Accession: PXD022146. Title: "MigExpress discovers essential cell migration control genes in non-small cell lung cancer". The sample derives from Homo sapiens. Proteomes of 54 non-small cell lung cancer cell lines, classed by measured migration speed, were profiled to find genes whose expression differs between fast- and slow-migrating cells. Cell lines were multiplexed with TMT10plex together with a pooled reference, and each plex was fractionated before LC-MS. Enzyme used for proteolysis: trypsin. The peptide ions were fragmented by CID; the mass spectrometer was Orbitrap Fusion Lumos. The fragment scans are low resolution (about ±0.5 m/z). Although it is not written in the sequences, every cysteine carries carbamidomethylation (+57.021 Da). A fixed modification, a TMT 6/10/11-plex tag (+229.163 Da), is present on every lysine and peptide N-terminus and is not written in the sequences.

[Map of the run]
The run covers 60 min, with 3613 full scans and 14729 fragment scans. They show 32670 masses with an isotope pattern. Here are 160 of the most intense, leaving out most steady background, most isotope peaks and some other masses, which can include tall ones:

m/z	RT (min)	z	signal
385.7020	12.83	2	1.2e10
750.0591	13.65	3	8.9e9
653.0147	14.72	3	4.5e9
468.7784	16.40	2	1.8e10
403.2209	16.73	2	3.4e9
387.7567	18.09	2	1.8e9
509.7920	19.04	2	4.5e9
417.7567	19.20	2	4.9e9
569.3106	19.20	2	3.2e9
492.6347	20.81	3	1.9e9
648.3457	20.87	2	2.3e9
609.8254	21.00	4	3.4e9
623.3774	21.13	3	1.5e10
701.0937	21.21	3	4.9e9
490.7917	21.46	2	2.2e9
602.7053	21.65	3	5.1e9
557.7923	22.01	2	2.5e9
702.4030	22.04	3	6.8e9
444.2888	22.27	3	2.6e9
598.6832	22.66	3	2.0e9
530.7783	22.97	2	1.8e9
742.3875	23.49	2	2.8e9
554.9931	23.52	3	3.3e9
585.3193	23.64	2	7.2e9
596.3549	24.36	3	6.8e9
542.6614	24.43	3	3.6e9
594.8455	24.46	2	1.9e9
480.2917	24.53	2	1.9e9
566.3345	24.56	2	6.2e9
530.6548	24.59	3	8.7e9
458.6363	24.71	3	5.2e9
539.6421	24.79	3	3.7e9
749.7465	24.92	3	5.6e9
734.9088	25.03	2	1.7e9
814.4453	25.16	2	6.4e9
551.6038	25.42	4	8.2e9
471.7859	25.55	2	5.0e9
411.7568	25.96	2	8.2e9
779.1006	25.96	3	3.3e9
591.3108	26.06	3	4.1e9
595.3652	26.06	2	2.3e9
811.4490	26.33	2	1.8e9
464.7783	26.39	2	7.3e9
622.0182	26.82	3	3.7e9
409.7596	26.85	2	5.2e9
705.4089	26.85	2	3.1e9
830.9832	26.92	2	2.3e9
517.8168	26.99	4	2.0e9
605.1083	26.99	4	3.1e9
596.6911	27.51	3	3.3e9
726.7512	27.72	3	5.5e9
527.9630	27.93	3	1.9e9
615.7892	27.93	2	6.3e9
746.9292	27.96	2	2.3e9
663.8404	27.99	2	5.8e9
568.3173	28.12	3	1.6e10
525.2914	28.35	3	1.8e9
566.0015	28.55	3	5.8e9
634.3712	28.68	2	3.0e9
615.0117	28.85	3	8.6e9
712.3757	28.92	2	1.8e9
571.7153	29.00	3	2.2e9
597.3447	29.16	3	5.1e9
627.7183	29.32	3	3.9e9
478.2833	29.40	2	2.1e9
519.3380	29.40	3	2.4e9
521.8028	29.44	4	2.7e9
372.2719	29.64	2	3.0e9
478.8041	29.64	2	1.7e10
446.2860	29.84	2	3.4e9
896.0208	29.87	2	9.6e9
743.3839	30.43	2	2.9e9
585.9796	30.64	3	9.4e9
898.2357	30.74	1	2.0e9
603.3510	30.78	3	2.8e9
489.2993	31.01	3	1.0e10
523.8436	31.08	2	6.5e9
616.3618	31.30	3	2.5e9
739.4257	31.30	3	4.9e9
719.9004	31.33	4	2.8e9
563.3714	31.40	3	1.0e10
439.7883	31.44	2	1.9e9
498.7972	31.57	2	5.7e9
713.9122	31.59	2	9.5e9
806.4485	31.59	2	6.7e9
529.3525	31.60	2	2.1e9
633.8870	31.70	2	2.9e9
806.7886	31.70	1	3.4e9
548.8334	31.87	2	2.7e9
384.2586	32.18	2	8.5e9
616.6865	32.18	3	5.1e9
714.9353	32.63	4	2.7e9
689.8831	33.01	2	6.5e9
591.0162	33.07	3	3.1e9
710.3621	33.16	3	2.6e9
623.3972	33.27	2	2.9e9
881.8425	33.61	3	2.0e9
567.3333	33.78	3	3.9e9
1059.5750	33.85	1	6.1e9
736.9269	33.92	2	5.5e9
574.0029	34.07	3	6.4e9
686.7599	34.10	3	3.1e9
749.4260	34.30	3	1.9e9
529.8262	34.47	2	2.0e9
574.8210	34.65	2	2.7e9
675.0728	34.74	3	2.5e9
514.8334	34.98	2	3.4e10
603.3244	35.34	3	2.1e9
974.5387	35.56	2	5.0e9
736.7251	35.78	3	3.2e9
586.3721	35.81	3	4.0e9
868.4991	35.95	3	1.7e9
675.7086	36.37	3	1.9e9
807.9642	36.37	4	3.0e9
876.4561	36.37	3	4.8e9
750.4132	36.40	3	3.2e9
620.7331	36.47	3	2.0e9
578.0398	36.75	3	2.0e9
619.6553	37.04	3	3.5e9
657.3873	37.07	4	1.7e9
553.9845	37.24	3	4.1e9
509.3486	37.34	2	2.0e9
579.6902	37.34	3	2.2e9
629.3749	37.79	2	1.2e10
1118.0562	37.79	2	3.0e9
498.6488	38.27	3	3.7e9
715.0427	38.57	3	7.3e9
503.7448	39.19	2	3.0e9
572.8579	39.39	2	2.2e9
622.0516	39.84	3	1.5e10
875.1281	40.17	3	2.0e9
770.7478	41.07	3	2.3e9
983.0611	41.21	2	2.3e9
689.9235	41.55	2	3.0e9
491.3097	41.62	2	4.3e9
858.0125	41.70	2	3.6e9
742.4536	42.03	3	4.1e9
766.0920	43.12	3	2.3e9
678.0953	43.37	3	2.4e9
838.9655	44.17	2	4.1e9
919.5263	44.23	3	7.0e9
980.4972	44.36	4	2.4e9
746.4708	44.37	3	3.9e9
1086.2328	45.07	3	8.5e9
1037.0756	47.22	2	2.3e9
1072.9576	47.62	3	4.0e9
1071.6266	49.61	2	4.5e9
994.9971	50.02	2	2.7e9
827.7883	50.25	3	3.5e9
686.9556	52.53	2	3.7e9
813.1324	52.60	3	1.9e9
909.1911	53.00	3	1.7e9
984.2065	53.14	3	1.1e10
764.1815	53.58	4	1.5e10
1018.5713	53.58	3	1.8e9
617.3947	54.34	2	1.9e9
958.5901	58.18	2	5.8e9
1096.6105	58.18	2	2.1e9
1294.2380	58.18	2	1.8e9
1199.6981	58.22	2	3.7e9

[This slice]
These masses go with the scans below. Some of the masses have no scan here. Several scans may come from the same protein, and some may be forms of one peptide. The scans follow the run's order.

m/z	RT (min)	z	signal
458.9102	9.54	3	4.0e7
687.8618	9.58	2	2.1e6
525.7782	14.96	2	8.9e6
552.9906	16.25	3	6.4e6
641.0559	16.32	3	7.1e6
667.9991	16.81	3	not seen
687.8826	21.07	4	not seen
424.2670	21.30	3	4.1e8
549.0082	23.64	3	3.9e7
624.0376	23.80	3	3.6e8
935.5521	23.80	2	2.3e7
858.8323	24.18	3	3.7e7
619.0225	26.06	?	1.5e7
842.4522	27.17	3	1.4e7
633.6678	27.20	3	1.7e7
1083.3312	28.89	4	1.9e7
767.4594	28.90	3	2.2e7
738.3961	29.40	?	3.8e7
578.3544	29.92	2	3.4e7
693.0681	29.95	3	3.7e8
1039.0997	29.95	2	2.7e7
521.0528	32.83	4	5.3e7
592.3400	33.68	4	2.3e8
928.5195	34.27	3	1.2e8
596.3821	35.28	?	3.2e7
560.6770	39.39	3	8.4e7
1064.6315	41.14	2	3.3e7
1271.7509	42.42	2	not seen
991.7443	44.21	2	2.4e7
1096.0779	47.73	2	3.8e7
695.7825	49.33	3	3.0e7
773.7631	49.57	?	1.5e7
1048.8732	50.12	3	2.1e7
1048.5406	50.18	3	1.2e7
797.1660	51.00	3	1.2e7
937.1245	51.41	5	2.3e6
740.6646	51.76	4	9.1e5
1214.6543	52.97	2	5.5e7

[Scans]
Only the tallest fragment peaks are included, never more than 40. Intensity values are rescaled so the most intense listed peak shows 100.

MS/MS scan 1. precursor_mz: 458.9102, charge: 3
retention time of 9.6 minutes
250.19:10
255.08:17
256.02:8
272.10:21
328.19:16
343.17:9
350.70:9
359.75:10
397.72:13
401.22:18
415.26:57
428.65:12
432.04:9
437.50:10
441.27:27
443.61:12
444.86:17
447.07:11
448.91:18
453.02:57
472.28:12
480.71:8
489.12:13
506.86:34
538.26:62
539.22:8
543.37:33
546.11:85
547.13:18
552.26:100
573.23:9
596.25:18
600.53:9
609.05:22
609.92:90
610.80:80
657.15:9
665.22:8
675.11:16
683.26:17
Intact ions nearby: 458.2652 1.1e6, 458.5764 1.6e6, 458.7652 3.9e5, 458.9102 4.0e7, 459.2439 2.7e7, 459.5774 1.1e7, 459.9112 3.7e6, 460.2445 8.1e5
Matched peaks:
  250.19 b2(2+)
  255.08 y2-NH3
  272.10 y2
  343.17 b1
  350.70 b5(2+)
  415.26 b6(2+)
  432.04 y3
  443.61 b7(2+)
  453.02 precursor-H2O(3+)
  472.28 b8(2+)
  489.12 y4
  538.26 b3-H2O
  539.22 b3-H2O+i
  543.37 b9-H2O(2+)
  546.11 y5
  547.13 y5+i
  552.26 b9(2+)
  596.25 b4-NH3
  675.11 y6
Assignment: IRGGSEGGCPR
Certainty: very high, 99%
Protein: Stromal cell-derived factor 2-like protein 1 (SDF2L1, Q9HCN8)

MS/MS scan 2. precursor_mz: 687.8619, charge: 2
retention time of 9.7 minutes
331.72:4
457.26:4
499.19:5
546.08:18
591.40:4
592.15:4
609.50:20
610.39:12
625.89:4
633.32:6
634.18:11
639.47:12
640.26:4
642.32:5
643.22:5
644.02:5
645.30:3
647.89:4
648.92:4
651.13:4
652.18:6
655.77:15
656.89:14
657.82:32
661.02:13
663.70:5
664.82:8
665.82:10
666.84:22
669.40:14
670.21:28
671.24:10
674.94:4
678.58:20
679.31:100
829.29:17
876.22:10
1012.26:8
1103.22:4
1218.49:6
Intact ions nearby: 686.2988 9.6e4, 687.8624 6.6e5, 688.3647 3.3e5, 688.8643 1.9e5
Matched peaks:
  499.19 b2
  546.08 y5
  678.58 precursor-H2O(2+)
  829.29 b6
  876.22 y9
Assignment: IRGGSEGGCPR
Certainty: high, 90%
Protein: Stromal cell-derived factor 2-like protein 1 (SDF2L1, Q9HCN8)

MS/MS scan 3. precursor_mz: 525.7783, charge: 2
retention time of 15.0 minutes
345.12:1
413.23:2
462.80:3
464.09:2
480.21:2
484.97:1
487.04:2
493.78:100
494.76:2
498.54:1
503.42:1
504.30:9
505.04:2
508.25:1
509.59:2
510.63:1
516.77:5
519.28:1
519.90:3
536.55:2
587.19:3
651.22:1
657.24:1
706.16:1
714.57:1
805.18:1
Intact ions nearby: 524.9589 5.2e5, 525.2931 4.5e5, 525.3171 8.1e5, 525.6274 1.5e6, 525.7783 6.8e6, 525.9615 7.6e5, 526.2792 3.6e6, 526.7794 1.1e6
Matched peaks:
  464.09 y4
  516.77 precursor-H2O(2+)
  587.19 b3
Assignment: DLEAM(ox)AR
Certainty: high, 90%
Protein: Surfeit locus protein 1 (SURF1, Q15526)

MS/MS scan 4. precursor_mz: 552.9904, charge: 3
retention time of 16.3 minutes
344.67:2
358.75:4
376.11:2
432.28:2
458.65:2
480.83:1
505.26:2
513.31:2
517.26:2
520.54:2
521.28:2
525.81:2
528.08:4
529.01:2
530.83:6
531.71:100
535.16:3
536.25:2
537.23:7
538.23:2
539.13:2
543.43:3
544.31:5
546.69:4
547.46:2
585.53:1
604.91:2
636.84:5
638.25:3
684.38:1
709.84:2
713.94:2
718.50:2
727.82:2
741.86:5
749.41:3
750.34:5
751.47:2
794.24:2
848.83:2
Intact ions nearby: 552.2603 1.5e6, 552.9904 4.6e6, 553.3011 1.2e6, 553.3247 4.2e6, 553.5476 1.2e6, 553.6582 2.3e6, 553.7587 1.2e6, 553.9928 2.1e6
Matched peaks:
  636.84 b7(2+)
Assignment: KEM(ox)PPTNPIR
Certainty: high, 90%
Protein: 14-3-3 protein sigma (SFN, P31947)

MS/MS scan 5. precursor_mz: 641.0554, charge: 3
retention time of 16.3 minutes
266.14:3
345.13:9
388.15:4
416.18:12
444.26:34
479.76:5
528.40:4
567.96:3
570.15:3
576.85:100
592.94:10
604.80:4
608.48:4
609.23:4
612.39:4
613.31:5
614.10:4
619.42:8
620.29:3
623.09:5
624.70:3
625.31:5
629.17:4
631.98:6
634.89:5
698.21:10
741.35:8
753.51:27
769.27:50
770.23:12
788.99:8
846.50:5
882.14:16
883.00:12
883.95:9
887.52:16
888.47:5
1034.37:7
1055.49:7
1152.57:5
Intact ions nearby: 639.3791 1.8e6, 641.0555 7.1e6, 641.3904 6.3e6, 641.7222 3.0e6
Matched peaks:
  345.13 b1
  388.15 a2
  416.18 b2
  444.26 y4(2+)
  479.76 y5(2+)
  528.40 y6(2+)
  570.15 b4
  576.85 y7(2+)
  612.39 y8(2+)
  698.21 b6
  753.51 y12(2+)
  769.27 b7
  770.23 b7+i
  788.99 y13(2+)
  887.52 y4
  888.47 y4+i
  1034.37 b10
  1055.49 y6
  1152.57 y7
Assignment: DAPGAGAPPAPGKK
Certainty: very high, 99%
Protein: Serine/threonine-protein phosphatase 6 regulatory subunit 2 (PPP6R2, O75170)

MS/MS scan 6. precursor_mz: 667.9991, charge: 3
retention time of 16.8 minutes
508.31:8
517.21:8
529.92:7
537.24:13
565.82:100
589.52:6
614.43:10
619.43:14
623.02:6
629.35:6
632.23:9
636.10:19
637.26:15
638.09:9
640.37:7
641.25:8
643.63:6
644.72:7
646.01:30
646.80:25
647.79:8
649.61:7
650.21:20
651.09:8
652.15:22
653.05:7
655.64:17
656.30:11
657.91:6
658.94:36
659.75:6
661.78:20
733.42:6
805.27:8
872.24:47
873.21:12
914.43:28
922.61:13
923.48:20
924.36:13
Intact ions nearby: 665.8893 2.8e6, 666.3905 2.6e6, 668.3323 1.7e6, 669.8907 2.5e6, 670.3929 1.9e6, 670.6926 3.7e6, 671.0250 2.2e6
Matched peaks:
  508.31 b7(2+)
  537.24 b3
  565.82 b8(2+)
  614.43 b9(2+)
  733.42 y12(2+)
  805.27 y14(2+)
  872.24 y7
  873.21 y7+i
  914.43 b14(2+)
Assignment: YGSPPQRDPNWNGER
Certainty: very high, 99%
Protein: Protein CASC3 (CASC3, O15234)

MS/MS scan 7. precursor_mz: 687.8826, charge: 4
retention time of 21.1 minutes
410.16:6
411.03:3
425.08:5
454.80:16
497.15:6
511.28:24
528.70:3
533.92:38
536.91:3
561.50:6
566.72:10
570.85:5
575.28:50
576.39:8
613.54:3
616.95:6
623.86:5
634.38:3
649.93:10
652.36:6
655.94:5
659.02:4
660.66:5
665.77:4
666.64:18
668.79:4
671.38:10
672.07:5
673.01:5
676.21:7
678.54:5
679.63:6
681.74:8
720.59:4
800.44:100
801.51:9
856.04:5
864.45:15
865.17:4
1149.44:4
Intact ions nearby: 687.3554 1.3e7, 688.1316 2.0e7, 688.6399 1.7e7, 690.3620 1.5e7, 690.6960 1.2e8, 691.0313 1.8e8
Matched peaks:
  454.80 b6(2+)
  511.28 b7(2+)
  533.92 y9(3+)
  566.72 b8-H2O(2+) or b8-NH3(2+)
  575.28 b8(2+)
  623.86 b9(2+)
  659.02 y6(2+)
  800.44 y9(2+)
  864.45 y10(2+)
  1149.44 b8
Assignment: IHNAENIQPGEQKYEYK
Certainty: very high, 99%
Protein: Eukaryotic translation initiation factor 4 gamma 1 (EIF4G1, Q04637)

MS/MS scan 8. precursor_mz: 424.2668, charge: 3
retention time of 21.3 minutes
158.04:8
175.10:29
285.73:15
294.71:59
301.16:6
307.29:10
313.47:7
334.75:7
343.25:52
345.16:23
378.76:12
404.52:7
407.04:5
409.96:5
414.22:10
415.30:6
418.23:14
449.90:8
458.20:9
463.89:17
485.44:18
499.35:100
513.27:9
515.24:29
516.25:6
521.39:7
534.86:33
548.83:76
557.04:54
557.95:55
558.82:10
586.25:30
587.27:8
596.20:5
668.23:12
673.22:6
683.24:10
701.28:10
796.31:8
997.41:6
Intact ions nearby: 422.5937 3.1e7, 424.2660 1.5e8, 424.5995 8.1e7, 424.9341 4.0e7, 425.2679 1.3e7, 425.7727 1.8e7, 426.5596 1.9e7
Matched peaks:
  158.04 y1-NH3
  175.10 y1
  285.73 b3(2+)
  301.16 b1
  343.25 b4(2+)
  345.16 y3
  378.76 b5(2+)
  407.04 b6(2+)
  414.22 b2
  418.23 precursor-H2O(3+)
  458.20 y4
  463.89 b7(2+)
  499.35 b8(2+)
  515.24 y5
  516.25 y5+i
  548.83 b9(2+)
  586.25 y6
  587.27 y6+i
  668.23 b4-NH3
  701.28 y7
  997.41 b8
Assignment: ALRDAGLAVR
Certainty: very high, 99%
Protein: Bifunctional purine biosynthesis protein ATIC (ATIC, P31939)

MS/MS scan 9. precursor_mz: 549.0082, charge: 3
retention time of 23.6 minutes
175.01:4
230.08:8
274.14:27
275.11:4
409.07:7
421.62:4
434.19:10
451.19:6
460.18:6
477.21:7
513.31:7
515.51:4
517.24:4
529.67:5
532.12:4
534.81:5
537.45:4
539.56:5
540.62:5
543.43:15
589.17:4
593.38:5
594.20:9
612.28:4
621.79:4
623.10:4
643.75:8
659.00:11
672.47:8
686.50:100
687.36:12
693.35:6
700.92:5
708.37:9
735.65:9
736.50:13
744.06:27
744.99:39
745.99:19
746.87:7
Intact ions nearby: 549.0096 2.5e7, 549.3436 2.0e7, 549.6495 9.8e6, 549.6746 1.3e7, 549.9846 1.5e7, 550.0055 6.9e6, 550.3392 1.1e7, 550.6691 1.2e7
Matched peaks:
  175.01 y1
  274.14 y2
  460.18 y4
  513.31 b3
  517.24 y7(2+)
  593.38 b7(2+)
  612.28 b4
  659.00 y10(2+)
  686.50 b9(2+)
Assignment: VAIVSEKGEVR
Certainty: very high, 99%
Protein: Kinesin-like protein KIF1B (KIF1B, O60333)

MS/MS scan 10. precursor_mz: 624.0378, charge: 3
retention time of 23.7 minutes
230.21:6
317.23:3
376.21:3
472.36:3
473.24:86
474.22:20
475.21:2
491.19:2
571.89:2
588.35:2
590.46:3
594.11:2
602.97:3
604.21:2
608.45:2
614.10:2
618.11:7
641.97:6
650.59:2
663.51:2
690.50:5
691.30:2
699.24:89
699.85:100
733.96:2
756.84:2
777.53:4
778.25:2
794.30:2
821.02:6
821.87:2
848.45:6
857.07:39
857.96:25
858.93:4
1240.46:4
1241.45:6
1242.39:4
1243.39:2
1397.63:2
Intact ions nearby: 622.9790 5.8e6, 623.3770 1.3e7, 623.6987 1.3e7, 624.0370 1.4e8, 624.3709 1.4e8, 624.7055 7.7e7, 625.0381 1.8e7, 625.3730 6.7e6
Matched peaks:
  317.23 b1
  473.24 y2
  474.22 y2+i
  491.19 b3
  590.46 y6(2+)
  618.11 precursor-H2O(3+)
  641.97 b8(2+)
  699.85 b9(2+)
  777.53 y10(2+)
  778.25 b6
  1397.63 b9
Assignment: SSSISSFKDPK
Certainty: very high, 99%
Protein: Plastin-2 (LCP1, P13796)

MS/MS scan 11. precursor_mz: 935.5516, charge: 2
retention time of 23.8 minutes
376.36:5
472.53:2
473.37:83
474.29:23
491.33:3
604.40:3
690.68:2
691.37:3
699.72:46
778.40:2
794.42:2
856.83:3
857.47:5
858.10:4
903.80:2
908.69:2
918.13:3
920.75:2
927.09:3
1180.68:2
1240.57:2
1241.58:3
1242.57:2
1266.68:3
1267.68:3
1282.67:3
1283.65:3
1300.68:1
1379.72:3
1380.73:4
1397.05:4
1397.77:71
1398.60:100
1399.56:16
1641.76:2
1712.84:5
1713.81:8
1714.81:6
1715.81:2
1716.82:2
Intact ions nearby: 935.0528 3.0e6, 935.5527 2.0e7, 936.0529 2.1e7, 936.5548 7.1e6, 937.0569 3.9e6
Same neutral mass as scan 10, at another charge and at about the same time. Shared peaks include scan 10's b3, b6, b9, b9(2+) and y2.
Matched peaks:
  473.37 y2
  474.29 y2+i
  491.33 b3
  604.40 b4
  691.37 b5
  699.72 b9(2+)
  778.40 b6
  1266.68 y7
  1282.67 b8
  1380.73 b9-NH3
  1397.77 b9
Assignment: SSSISSFKDPK
Certainty: very high, 99%
Protein: Plastin-2 (LCP1, P13796)

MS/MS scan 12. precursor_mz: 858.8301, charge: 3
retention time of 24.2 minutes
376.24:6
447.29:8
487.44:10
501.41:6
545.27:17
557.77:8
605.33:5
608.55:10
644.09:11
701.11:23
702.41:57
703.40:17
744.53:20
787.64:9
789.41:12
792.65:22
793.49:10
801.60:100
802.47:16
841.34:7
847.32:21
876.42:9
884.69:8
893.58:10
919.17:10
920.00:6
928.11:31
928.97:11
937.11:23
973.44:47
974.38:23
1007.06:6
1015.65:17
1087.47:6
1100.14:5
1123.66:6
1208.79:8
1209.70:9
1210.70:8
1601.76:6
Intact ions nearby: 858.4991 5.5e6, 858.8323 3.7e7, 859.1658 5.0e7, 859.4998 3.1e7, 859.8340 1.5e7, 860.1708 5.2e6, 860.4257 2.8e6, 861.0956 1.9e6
Matched peaks:
  376.24 y1
  447.29 y2
  487.44 y8(2+)
  545.27 b3
  557.77 b6(2+)
  605.33 y4
  608.55 b7(2+)
  644.09 b8(2+)
  701.11 b9(2+)
  702.41 y5
  703.40 y5+i
  744.53 b10(2+)
  787.64 y14(2+)
  789.41 y6
  792.65 b11-H2O(2+)
  801.60 b11(2+)
  876.42 y7
  893.58 b13(2+)
  928.11 b14-H2O(2+)
  937.11 b14(2+)
  973.44 y8
  974.38 y8+i
  1015.65 y16(2+)
  1087.47 y9
  1100.14 b18(2+)
  1123.66 y18(2+)
  1601.76 b11
Assignment: VTDKVLTANSNPSSPSAAK
Certainty: very high, 99%
Protein: MRG/MORF4L-binding protein (MRGBP, Q9NV56)

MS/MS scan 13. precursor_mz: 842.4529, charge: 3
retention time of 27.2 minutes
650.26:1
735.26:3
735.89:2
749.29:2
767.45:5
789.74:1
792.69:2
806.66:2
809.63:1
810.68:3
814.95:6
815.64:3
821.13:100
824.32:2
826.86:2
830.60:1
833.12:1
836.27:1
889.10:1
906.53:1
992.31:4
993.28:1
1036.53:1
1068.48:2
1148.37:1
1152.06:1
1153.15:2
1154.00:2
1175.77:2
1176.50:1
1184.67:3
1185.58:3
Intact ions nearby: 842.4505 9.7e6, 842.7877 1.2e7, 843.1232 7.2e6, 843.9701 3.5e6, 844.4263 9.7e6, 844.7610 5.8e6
Matched peaks:
  767.45 y11(2+)
  992.31 b7
  993.28 b7+i
Assignment: CFIVGADNVGSKQM(ox)QQIR
Certainty: high, 90%
Protein: Putative ribosomal protein uL10-like (RPLP0P6, Q8NHW5) (or a close relative)

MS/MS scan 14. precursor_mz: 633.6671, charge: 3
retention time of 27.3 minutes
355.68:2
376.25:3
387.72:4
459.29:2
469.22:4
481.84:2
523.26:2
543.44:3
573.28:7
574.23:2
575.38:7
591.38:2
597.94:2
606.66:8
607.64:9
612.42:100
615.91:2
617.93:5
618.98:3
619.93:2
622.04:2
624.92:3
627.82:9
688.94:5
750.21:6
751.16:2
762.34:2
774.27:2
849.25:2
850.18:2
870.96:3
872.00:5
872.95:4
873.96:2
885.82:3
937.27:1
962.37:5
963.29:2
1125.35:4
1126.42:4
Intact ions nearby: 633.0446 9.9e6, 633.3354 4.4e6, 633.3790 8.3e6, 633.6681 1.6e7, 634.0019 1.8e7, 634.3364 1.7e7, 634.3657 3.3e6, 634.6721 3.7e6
Matched peaks:
  376.25 y1
  387.72 y4(2+)
  469.22 y5(2+)
  575.38 y7(2+)
  627.82 precursor-H2O(3+)
  688.94 b10(2+)
  750.21 b5
  751.16 b5+i
  762.34 b11(2+)
  774.27 y4
  849.25 b6
  850.18 b6+i
  962.37 b7
  963.29 b7+i
  1125.35 b8
Assignment: NSGFDVLYHNM(ox)K
Certainty: very high, 98%
Protein: F-BAR domain only protein 2 (FCHO2, Q0JRZ9)

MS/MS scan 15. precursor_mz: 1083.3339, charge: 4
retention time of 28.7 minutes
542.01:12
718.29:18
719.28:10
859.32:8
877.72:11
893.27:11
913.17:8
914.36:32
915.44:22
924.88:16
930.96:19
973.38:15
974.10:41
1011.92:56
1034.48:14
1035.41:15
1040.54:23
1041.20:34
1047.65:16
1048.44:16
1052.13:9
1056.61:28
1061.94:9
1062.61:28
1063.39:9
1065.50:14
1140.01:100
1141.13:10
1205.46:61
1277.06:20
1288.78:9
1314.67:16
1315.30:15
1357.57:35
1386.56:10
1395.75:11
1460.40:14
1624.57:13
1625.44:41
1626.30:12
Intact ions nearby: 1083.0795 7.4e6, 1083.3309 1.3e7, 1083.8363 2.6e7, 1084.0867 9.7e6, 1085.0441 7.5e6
Matched peaks:
  542.01 y10(2+)
  718.29 y6
  719.28 y6+i
  877.72 b11(2+)
  913.17 b12(2+)
  914.36 y8
  915.44 y8+i
  973.38 b23(3+)
  1011.92 b14(2+)
  1040.54 b25(3+)
  1047.65 b15(2+)
  1065.50 y10-NH3
  1140.01 b17(2+)
  1288.78 y25(2+)
  1315.30 y35(3+)
  1624.57 b26(2+)
Assignment: RVEIQM(ox)PKPAEAPTAPSPAQTLENSEPAPVSQLQSR picked at isotope +1
Certainty: high, 85%
Protein: Septin-9 (SEPTIN9, Q9UHD8)

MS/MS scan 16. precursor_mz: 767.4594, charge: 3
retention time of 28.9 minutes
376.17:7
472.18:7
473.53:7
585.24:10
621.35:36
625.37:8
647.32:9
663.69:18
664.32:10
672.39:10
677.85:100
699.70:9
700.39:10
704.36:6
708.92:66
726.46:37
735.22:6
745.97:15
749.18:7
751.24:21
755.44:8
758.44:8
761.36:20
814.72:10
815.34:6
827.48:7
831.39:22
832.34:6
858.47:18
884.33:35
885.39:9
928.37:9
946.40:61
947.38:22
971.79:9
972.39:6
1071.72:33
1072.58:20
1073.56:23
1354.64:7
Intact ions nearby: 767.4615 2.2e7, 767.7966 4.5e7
Matched peaks:
  376.17 y1
  472.18 b2
  585.24 b3
  621.35 b7(2+)
  647.32 y4
  672.39 b4
  677.85 b8(2+)
  700.39 y8-NH3(2+) or y8-H2O(2+)
  708.92 y8(2+)
  726.46 b9(2+)
  751.24 b5-H2O
  761.36 precursor-H2O(3+)
  814.72 y10(2+)
  827.48 b10(2+)
  831.39 y5-H2O
  858.47 y11(2+)
  884.33 b6
  885.39 b6+i
  928.37 y6-H2O
  946.40 y6
  947.38 y6+i
  971.79 y13(2+)
  1354.64 b8
Assignment: QNISPDKIPW(ox)SALK
Certainty: high, 85%
Protein: Cytoplasmic dynein 1 heavy chain 1 (DYNC1H1, Q14204)

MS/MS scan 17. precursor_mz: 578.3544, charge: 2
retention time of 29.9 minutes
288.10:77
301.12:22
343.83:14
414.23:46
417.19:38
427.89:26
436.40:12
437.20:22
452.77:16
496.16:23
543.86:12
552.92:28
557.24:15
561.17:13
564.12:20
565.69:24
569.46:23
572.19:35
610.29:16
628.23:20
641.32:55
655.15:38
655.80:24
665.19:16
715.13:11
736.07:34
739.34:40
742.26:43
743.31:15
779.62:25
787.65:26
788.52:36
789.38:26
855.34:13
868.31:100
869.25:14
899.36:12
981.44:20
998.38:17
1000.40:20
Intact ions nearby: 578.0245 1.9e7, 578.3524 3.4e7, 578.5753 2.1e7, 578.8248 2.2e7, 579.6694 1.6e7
Matched peaks:
  288.10 y2
  301.12 b1
  414.23 b2
  417.19 y3
  569.46 precursor-H2O(2+)
  610.29 b4
  628.23 y5-NH3
  739.34 b5
  742.26 y6
  743.31 y6+i
  855.34 y7
  868.31 b6
  869.25 b6+i
  981.44 b7
Assignment: ALPVEELR
Certainty: very high, 99%
Protein: Protein Shroom1 (SHROOM1, Q2M3G4)

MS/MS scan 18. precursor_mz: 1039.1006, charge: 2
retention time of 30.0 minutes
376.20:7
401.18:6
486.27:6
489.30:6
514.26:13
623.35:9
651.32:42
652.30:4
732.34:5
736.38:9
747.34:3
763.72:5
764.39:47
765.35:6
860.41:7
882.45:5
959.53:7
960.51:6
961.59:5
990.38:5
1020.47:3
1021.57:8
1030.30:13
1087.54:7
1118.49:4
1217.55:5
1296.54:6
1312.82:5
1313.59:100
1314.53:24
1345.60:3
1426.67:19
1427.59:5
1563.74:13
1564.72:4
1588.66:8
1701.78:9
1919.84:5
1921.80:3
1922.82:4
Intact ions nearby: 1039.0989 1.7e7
Matched peaks:
  376.20 y1
  401.18 b2
  486.27 a3
  489.30 y2
  514.26 b3
  623.35 a4
  651.32 b4
  652.30 b4+i
  732.34 y4
  736.38 a5
  747.34 b5-NH3
  764.39 b5
  765.35 b5+i
  860.41 y5
  959.53 y6
  990.38 b7
  1030.30 precursor-H2O(2+)
  1087.54 y7
  1118.49 b8
  1217.55 b9
  1296.54 y9-NH3
  1313.59 y9
  1314.53 y9+i
  1345.60 b10
  1426.67 y10
  1427.59 y10+i
  1563.74 y11
  1564.72 y11+i
  1588.66 b12
  1701.78 b13
Assignment: NGLHLPEQVQNEIK
Certainty: very high, 99%
Protein: Neurolysin, mitochondrial (NLN, Q9BYT8)

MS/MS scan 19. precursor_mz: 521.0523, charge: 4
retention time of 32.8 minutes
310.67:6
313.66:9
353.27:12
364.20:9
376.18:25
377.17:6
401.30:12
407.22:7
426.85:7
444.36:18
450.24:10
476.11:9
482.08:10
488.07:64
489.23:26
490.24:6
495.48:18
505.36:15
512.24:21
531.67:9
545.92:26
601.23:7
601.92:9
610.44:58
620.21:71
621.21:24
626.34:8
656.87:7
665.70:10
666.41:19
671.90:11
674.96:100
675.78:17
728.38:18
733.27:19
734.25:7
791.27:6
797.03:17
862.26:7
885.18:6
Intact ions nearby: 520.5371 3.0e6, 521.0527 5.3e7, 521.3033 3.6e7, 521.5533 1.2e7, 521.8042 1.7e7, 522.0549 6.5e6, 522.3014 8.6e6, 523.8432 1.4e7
Matched peaks:
  310.67 b3(2+)
  313.66 y3(2+)
  364.20 y7(3+)
  376.18 y1
  377.17 b1
  407.22 y8(3+)
  426.85 y5(2+)
  450.24 y9(3+)
  488.07 y10(3+)
  489.23 y2
  490.24 y2+i
  495.48 y6(2+)
  545.92 y7(2+)
  601.23 y8-H2O(2+)
  610.44 y8(2+)
  620.21 b3
  621.21 b3+i
  626.34 y3
  671.90 b9(2+)
  674.96 y9(2+)
  728.38 b10(2+)
  733.27 b4
  734.25 b4+i
  797.03 b11(2+)
  862.26 b5
Assignment: FQDIEETHLIHIK
Certainty: very high, 99%
Protein: F-BAR domain only protein 2 (FCHO2, Q0JRZ9)

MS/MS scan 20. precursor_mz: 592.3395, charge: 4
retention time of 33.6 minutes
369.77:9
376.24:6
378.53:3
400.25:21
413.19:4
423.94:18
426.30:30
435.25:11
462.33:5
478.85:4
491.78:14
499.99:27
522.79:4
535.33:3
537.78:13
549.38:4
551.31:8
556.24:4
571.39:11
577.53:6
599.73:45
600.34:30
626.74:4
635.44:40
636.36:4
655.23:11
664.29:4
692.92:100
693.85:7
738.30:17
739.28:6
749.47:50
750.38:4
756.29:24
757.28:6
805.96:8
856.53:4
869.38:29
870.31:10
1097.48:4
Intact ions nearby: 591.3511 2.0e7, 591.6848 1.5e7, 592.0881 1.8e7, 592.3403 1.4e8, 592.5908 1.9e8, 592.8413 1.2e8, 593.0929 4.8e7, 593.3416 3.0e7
Matched peaks:
  400.25 y8(3+)
  423.94 y9(3+)
  435.25 b5(2+)
  462.33 y10(3+)
  491.78 b6(2+)
  499.99 y11(3+)
  522.79 y6(2+)
  537.78 y12(3+)
  551.31 y7(2+)
  556.24 b2
  571.39 y13(3+)
  599.73 y8(2+)
  635.44 y9(2+)
  655.23 b3
  692.92 y10(2+)
  738.30 b4-H2O
  739.28 b4-H2O+i
  749.47 y11(2+)
  756.29 b4
  757.28 b4+i
  805.96 y12(2+)
  856.53 y13(2+)
  869.38 b5
  870.31 b5+i
  1097.48 b7
Assignment: YYVTIIDAPGHRDFIK
Certainty: very high, 99%
Protein: Elongation factor 1-alpha 1 (EEF1A1, P68104) (or a close relative)

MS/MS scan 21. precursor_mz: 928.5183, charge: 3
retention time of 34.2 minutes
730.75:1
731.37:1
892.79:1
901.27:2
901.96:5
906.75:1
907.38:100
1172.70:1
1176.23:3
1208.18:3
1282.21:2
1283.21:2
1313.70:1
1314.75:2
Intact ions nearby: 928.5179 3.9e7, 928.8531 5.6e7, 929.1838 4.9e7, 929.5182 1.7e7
Matched peaks:
  1208.18 b18(2+)
Assignment: AGLNCSTENM(ox)PIKINLIAPPR
Certainty: low, 60%
Protein: Eukaryotic translation initiation factor 2 subunit 1 (EIF2S1, P05198), if the peptide is right

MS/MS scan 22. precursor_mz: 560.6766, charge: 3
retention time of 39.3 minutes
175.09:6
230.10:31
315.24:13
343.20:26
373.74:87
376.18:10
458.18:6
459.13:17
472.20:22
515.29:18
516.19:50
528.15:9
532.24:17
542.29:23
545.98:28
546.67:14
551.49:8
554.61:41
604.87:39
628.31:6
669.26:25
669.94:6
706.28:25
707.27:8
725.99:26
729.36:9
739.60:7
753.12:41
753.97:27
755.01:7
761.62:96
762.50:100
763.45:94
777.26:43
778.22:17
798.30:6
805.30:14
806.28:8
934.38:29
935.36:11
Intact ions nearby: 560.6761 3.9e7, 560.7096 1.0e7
Matched peaks:
  175.09 y1
  315.24 a1
  343.20 b1
  373.74 y4(2+)
  459.13 b6-H2O(2+) or b6-NH3(2+)
  472.20 b2
  515.29 y2-NH3
  532.24 y2
  554.61 precursor-H2O(3+)
  604.87 y8(2+)
  628.31 y3-NH3
  669.26 y9(2+)
  706.28 b4
  707.27 b4+i
  729.36 y4-NH3
  753.12 b9(2+)
  805.30 b5
  806.28 b5+i
  934.38 b6
  935.36 b6+i
Assignment: IESFVETLKR
Certainty: very high, 99%
Protein: Translation initiation factor eIF2B subunit beta (EIF2B2, P49770)

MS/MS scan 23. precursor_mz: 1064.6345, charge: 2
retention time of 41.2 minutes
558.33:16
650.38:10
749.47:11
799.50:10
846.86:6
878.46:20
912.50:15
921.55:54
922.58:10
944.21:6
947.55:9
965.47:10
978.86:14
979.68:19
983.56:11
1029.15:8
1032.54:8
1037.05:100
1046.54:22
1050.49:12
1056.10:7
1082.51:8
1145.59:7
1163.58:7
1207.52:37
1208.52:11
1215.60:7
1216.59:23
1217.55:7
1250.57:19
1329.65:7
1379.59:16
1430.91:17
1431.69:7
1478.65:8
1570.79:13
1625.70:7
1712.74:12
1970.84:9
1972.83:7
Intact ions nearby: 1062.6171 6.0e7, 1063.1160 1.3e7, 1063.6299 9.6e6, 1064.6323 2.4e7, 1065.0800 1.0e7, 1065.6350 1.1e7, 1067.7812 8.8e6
Matched peaks:
  558.33 b3
  799.50 b5
  912.50 b6
  965.47 b7-H2O
  983.56 b7
  1046.54 y8
  1082.51 b8
  1145.59 y9
  1216.59 y10
  1217.55 y10+i
  1329.65 y11
  1570.79 y13
Assignment: VNDQLIAVNGESLLGK
Certainty: high, 90%
Protein: Partitioning defective 3 homolog (PARD3, Q8TEW0)

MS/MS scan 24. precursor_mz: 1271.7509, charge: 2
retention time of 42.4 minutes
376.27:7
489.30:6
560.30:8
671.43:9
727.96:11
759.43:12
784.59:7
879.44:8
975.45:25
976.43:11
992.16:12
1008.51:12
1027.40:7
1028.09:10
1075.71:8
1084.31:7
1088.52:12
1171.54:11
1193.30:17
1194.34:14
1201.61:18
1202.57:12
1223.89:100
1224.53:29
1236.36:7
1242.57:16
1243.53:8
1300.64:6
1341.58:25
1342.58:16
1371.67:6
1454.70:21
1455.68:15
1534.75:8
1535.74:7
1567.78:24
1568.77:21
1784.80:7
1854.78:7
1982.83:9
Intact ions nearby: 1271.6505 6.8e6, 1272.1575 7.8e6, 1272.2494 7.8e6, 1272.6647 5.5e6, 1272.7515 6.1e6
Matched peaks:
  376.27 y1
  489.30 y2
  560.30 y3
  727.96 b8(2+)
  759.43 y5
  784.59 b9(2+)
  879.44 b3
  975.45 y7
  976.43 y7+i
  992.16 b13(2+)
  1008.51 b4
  1027.40 b14(2+)
  1075.71 y15(2+)
  1088.52 y8
  1171.54 b5
  1201.61 y9
  1202.57 y9+i
  1224.53 b6-H2O
  1242.57 b6
  1243.53 b6+i
  1300.64 y10
  1341.58 b7
  1342.58 b7+i
  1371.67 y11
  1454.70 b8
  1455.68 b8+i
  1534.75 y12
  1535.74 y12+i
  1567.78 b9
  1568.77 b9+i
  1854.78 b12
  1982.83 b13
Assignment: YKEEYAVLISEAQAIK
Certainty: very high, 99%
Protein: Cytoplasmic dynein 1 heavy chain 1 (DYNC1H1, Q14204)

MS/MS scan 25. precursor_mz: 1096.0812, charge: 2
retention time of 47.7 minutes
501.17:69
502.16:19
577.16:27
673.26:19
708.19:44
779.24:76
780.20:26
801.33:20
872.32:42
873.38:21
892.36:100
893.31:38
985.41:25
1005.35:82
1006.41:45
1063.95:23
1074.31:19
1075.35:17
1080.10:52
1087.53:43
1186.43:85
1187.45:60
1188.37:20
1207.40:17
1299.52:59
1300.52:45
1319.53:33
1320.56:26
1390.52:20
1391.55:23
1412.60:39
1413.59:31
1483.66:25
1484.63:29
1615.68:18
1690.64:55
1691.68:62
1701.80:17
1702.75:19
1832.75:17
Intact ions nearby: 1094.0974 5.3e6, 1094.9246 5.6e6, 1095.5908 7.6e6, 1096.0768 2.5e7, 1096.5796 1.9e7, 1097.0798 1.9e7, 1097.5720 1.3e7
Matched peaks:
  501.17 y5
  502.16 y5+i
  577.16 b3
  673.26 y7
  708.19 b4
  779.24 b5
  780.20 b5+i
  801.33 y8
  872.32 y9
  873.38 y9+i
  892.36 b6
  893.31 b6+i
  985.41 y10
  1005.35 b7
  1006.41 b7+i
  1074.31 b8-H2O
  1186.43 y12
  1187.45 y12+i
  1299.52 y13
  1300.52 y13+i
  1319.53 b10
  1320.56 b10+i
  1390.52 b11
  1412.60 y14
  1413.59 y14+i
  1483.66 y15
  1484.63 y15+i
  1690.64 b14
  1691.68 b14+i
  1701.80 y17
  1702.75 y17+i
  1832.75 y18
Assignment: EMSMALLSNLAQGDALAAR
Certainty: very high, 99%
Protein: AT-rich interactive domain-containing protein 1B (ARID1B, Q8NFD5)

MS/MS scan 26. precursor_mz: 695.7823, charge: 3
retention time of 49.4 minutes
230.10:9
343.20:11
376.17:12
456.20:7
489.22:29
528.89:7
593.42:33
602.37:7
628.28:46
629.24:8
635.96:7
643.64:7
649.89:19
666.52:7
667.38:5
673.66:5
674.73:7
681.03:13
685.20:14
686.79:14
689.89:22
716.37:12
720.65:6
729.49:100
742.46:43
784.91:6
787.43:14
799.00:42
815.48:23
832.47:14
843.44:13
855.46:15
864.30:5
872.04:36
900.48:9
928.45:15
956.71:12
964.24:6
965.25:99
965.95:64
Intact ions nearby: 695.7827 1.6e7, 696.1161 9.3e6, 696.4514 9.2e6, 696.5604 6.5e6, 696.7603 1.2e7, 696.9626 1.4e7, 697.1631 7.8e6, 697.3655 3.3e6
Matched peaks:
  343.20 b1
  376.17 y1
  456.20 b2
  489.22 y2
  528.89 b6(2+)
  593.42 b7(2+)
  602.37 y3
  628.28 b4
  629.24 b4+i
  649.89 b8(2+)
  685.20 b9(2+) or y8-H2O(2+)
  689.89 precursor-H2O(3+)
  716.37 y4
  729.49 y9(2+)
  742.46 b10(2+)
  787.43 y5
  799.00 b11(2+)
  815.48 y11(2+)
  855.46 b12(2+)
  872.04 y12(2+)
  900.48 y6
Assignment: LLGDAKELANILK
Certainty: very high, 99%
Protein: Transforming growth factor-beta-induced protein ig-h3 (TGFBI, Q15582)

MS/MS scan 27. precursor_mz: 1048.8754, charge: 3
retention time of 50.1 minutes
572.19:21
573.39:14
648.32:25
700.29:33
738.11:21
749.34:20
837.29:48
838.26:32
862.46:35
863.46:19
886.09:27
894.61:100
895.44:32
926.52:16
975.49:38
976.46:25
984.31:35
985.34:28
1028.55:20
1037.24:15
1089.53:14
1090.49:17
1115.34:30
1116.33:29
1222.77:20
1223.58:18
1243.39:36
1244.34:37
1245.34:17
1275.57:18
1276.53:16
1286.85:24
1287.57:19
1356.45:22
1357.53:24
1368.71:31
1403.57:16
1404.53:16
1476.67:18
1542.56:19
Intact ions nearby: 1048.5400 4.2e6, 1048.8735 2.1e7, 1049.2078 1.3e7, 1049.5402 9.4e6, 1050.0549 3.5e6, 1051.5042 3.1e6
Matched peaks:
  572.19 y4
  648.32 b4
  700.29 y5
  738.11 b12(2+)
  749.34 b5
  837.29 y6
  838.26 y6+i
  862.46 b6
  863.46 b6+i
  894.61 b15(2+)
  975.49 b7
  976.46 b7+i
  984.31 y7
  985.34 y7+i
  1089.53 b8
  1115.34 y8
  1222.77 b20(2+)
  1243.39 y9
  1275.57 b10
  1276.53 b10+i
  1286.85 b21(2+)
  1356.45 y10
  1403.57 b11 or b23-NH3(2+)
  1476.67 b24-NH3(2+) or b24-H2O(2+)
Assignment: TAFVTLLNGEQAQNAIQMFHQYSFR picked at isotope +1
Certainty: moderate, 80%
Protein: Ribonucleoprotein PTB-binding 2 (RAVER2, Q9HCJ3), if the peptide is right

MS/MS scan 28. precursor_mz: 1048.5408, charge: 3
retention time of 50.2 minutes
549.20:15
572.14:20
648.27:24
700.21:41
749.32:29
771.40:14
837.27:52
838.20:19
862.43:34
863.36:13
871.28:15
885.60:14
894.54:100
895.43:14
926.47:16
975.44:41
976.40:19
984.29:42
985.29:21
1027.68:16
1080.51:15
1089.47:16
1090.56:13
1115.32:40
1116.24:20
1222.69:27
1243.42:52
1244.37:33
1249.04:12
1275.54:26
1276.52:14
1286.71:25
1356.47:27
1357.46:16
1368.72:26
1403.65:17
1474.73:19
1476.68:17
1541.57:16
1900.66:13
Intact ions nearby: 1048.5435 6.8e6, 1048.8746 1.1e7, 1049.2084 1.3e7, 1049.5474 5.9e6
Matched peaks:
  549.20 b3
  572.14 y4
  648.27 b4
  700.21 y5
  749.32 b5
  771.40 y12(2+)
  837.27 y6
  838.20 y6+i
  862.43 b6
  863.36 b6+i
  871.28 y14(2+)
  885.60 b15-H2O(2+)
  894.54 b15(2+)
  975.44 b7
  976.40 b7+i
  984.29 y7
  985.29 y7+i
  1027.68 y17(2+)
  1080.51 b18(2+)
  1089.47 b8
  1090.56 b8+i
  1115.32 y8
  1116.24 y8+i
  1222.69 b20(2+)
  1243.42 y9
  1244.37 y9+i
  1249.04 y21(2+)
  1275.54 b10
  1276.52 b10+i
  1286.71 b21(2+)
  1356.47 y10
  1357.46 y10+i
  1403.65 b11
  1474.73 b12
  1476.68 b24-NH3(2+) or b24-H2O(2+)
  1541.57 y12
Assignment: TAFVTLLNGEQAQNAIQMFHQYSFR
Certainty: very high, 99%
Protein: Ribonucleoprotein PTB-binding 2 (RAVER2, Q9HCJ3)

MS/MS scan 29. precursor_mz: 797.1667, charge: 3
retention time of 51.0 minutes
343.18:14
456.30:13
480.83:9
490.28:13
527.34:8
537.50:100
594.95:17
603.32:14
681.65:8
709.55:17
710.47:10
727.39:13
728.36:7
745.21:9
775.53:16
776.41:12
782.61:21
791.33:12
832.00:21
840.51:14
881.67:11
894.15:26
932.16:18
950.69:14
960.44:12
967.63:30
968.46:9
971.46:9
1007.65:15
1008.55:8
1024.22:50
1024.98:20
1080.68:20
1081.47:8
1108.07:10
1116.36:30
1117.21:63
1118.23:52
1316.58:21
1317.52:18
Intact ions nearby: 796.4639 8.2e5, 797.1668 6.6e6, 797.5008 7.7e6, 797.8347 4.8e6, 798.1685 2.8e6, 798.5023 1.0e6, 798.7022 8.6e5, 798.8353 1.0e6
Matched peaks:
  343.18 b1
  456.30 b2
  480.83 y4(2+)
  490.28 y2
  527.34 b3
  594.95 y6(2+)
  603.32 y3
  727.39 b5
  728.36 b5+i
  775.53 y9(2+)
  791.33 precursor-H2O(3+)
  832.00 y10(2+)
  840.51 b6
  881.67 y11(2+)
  894.15 b12(2+)
  932.16 y12(2+)
  950.69 b13(2+)
  967.63 y13(2+)
  971.46 b7
  1007.65 b14(2+)
  1024.22 y14(2+)
  1316.58 b10
  1317.52 b10+i
Assignment: IIATVLMTEDIKLNK
Certainty: very high, 99%
Protein: Eukaryotic translation initiation factor 4 gamma 1 (EIF4G1, Q04637)

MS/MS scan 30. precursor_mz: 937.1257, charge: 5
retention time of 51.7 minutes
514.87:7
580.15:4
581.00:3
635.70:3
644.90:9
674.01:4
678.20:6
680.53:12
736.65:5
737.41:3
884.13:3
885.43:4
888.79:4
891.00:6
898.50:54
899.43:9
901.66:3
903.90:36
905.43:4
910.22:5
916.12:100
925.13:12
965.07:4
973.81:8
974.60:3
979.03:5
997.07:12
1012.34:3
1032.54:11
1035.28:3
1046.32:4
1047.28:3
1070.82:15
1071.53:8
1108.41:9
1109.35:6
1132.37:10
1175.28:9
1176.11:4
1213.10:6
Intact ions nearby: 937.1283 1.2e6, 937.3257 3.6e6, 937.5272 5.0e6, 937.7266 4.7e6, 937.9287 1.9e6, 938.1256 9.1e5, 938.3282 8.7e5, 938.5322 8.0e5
Matched peaks:
  644.90 b11(2+)
  680.53 b12(2+)
  903.90 y19(3+)
  1032.54 y22(3+)
  1070.82 y23(3+)
  1108.41 y24(3+) or b27(3+)
  1132.37 y25(3+)
  1175.28 y26(3+)
Assignment: DGNASGTTLLEALDCILPPTRP(ox)TDKPLRLPLQDVYK
Certainty: very low, 10%
Runners-up: DGNASGTTLLEALDCILPPTRPTDKPLRLP(ox)LQDVYK - very low, 10%; DGNASGTTLLEALDCILPPTRPTDKP(ox)LRLPLQDVYK - very low, 5%
The fragments leave the site open.
Protein: Elongation factor 1-alpha 1 (EEF1A1, P68104) (or a close relative), if the peptide is right

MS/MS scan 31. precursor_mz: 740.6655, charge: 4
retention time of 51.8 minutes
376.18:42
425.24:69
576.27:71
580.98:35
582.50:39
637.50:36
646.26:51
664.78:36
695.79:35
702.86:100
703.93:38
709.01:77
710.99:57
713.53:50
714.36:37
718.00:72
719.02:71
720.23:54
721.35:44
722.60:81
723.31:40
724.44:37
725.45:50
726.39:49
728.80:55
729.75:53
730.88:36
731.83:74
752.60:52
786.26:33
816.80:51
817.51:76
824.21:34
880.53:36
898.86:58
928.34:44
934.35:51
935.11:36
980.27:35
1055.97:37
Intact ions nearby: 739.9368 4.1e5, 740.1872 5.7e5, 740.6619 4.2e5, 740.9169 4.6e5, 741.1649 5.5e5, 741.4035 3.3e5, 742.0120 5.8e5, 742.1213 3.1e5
Matched peaks:
  376.18 y1
  425.24 b3(2+)
  576.27 y3
  702.86 b8(2+)
  713.53 y4
  728.80 y9(2+)
  752.60 b9(2+)
  816.80 b10(2+)
  980.27 b12(2+)
  1055.97 y15(2+)
Assignment: KFDSLLELVEYYQCHSLK
Certainty: very high, 99%
Protein: Guanine nucleotide exchange factor VAV2 (VAV2, P52735)

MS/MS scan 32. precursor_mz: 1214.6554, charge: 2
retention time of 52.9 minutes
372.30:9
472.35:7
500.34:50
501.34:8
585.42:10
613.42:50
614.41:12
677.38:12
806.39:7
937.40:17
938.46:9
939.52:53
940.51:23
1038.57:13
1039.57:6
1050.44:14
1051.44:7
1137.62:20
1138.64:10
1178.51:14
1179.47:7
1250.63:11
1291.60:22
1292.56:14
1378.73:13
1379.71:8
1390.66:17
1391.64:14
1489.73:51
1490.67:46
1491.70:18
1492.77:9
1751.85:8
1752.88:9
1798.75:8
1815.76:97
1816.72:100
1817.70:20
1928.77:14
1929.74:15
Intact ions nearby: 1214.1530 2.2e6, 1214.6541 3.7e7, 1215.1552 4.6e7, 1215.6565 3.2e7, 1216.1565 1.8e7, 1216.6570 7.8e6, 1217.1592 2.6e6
Matched peaks:
  372.30 b2
  472.35 a3
  500.34 b3
  501.34 b3+i
  585.42 a4
  613.42 b4
  614.41 b4+i
  677.38 y6
  937.40 y8
  938.46 y8+i
  939.52 b7
  940.51 b7+i
  1038.57 b8
  1039.57 b8+i
  1050.44 y9
  1051.44 y9+i
  1137.62 b9
  1138.64 b9+i
  1178.51 y10
  1179.47 y10+i
  1250.63 b10
  1291.60 y11
  1292.56 y11+i
  1378.73 b11
  1379.71 b11+i
  1390.66 y12
  1391.64 y12+i
  1489.73 y13
  1490.67 y13+i
  1751.85 b14
  1752.88 b14+i
  1798.75 y16-NH3
  1815.76 y16
  1816.72 y16+i
  1928.77 y17
  1929.74 y17+i
Assignment: AAQLPNDVVLQIMELCGATR
Certainty: very high, 99%
Protein: RalBP1-associated Eps domain-containing protein 1 (REPS1, Q96D71)

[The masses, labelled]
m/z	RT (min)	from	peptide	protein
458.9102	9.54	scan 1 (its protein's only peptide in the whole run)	IRGGSEGGCPR	SDF2L1 (rests on one peptide)
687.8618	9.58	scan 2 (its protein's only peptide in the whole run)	IRGGSEGGCPR	SDF2L1 (rests on one peptide)
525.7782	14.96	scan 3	DLEAM(ox)AR	SURF1
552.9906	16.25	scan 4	KEM(ox)PPTNPIR	SFN
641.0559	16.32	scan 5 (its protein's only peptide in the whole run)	DAPGAGAPPAPGKK	PPP6R2 (rests on one peptide)
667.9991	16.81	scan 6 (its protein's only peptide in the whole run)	YGSPPQRDPNWNGER	CASC3 (rests on one peptide)
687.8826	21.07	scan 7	IHNAENIQPGEQKYEYK	EIF4G1
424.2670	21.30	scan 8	ALRDAGLAVR	ATIC
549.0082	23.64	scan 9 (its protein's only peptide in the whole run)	VAIVSEKGEVR	KIF1B (rests on one peptide)
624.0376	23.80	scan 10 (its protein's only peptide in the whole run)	SSSISSFKDPK	LCP1 (rests on one peptide)
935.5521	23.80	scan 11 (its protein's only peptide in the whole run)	SSSISSFKDPK	LCP1 (rests on one peptide)
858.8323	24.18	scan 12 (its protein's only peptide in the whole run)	VTDKVLTANSNPSSPSAAK	MRGBP (rests on one peptide)
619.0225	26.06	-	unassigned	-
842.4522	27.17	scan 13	CFIVGADNVGSKQM(ox)QQIR	RPLP0P6 (or a close relative)
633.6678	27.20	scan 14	NSGFDVLYHNM(ox)K	FCHO2
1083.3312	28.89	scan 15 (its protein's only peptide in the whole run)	RVEIQM(ox)PKPAEAPTAPSPAQTLENSEPAPVSQLQSR picked at isotope +1	SEPTIN9 (rests on one peptide)
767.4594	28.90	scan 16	QNISPDKIPW(ox)SALK	DYNC1H1
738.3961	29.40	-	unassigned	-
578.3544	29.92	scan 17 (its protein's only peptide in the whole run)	ALPVEELR	SHROOM1 (rests on one peptide)
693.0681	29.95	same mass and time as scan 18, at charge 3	NGLHLPEQVQNEIK	NLN
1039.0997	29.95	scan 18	NGLHLPEQVQNEIK	NLN
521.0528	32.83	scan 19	FQDIEETHLIHIK	FCHO2
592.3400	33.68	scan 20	YYVTIIDAPGHRDFIK	EEF1A1 (or a close relative)
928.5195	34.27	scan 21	AGLNCSTENM(ox)PIKINLIAPPR (uncertain)	EIF2S1, if the peptide is right
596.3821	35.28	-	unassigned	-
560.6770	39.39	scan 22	IESFVETLKR	EIF2B2
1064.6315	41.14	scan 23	VNDQLIAVNGESLLGK	PARD3
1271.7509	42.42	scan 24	YKEEYAVLISEAQAIK	DYNC1H1
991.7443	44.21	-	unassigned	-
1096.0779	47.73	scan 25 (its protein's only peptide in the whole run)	EMSMALLSNLAQGDALAAR	ARID1B (rests on one peptide)
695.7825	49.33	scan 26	LLGDAKELANILK	TGFBI
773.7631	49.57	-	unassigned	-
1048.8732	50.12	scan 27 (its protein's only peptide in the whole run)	TAFVTLLNGEQAQNAIQMFHQYSFR picked at isotope +1 (uncertain)	RAVER2, if the peptide is right (rests on one peptide)
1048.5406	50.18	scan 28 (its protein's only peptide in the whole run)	TAFVTLLNGEQAQNAIQMFHQYSFR	RAVER2 (rests on one peptide)
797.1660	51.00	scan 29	IIATVLMTEDIKLNK	EIF4G1
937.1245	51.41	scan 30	DGNASGTTLLEALDCILPPTRP(ox)TDKPLRLPLQDVYK (only a guess)	EEF1A1 (or a close relative), if the peptide is right
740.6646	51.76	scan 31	KFDSLLELVEYYQCHSLK	VAV2
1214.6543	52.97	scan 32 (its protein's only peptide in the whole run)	AAQLPNDVVLQIMELCGATR	REPS1 (rests on one peptide)

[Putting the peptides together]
- Scans 7 and 29: 2 peptides of Eukaryotic translation initiation factor 4 gamma 1 (EIF4G1, Q04637). These scans cover residues 581-597 and 715-729 of its 1599 residues.
- Scans 14 and 19: 2 peptides of F-BAR domain only protein 2 (FCHO2, Q0JRZ9). These scans cover residues 15-26 and 202-214 of its 810 residues.
- Scans 16 and 24: 2 peptides of Cytoplasmic dynein 1 heavy chain 1 (DYNC1H1, Q14204). These scans cover residues 3447-3462 and 4231-4244 of its 4646 residues.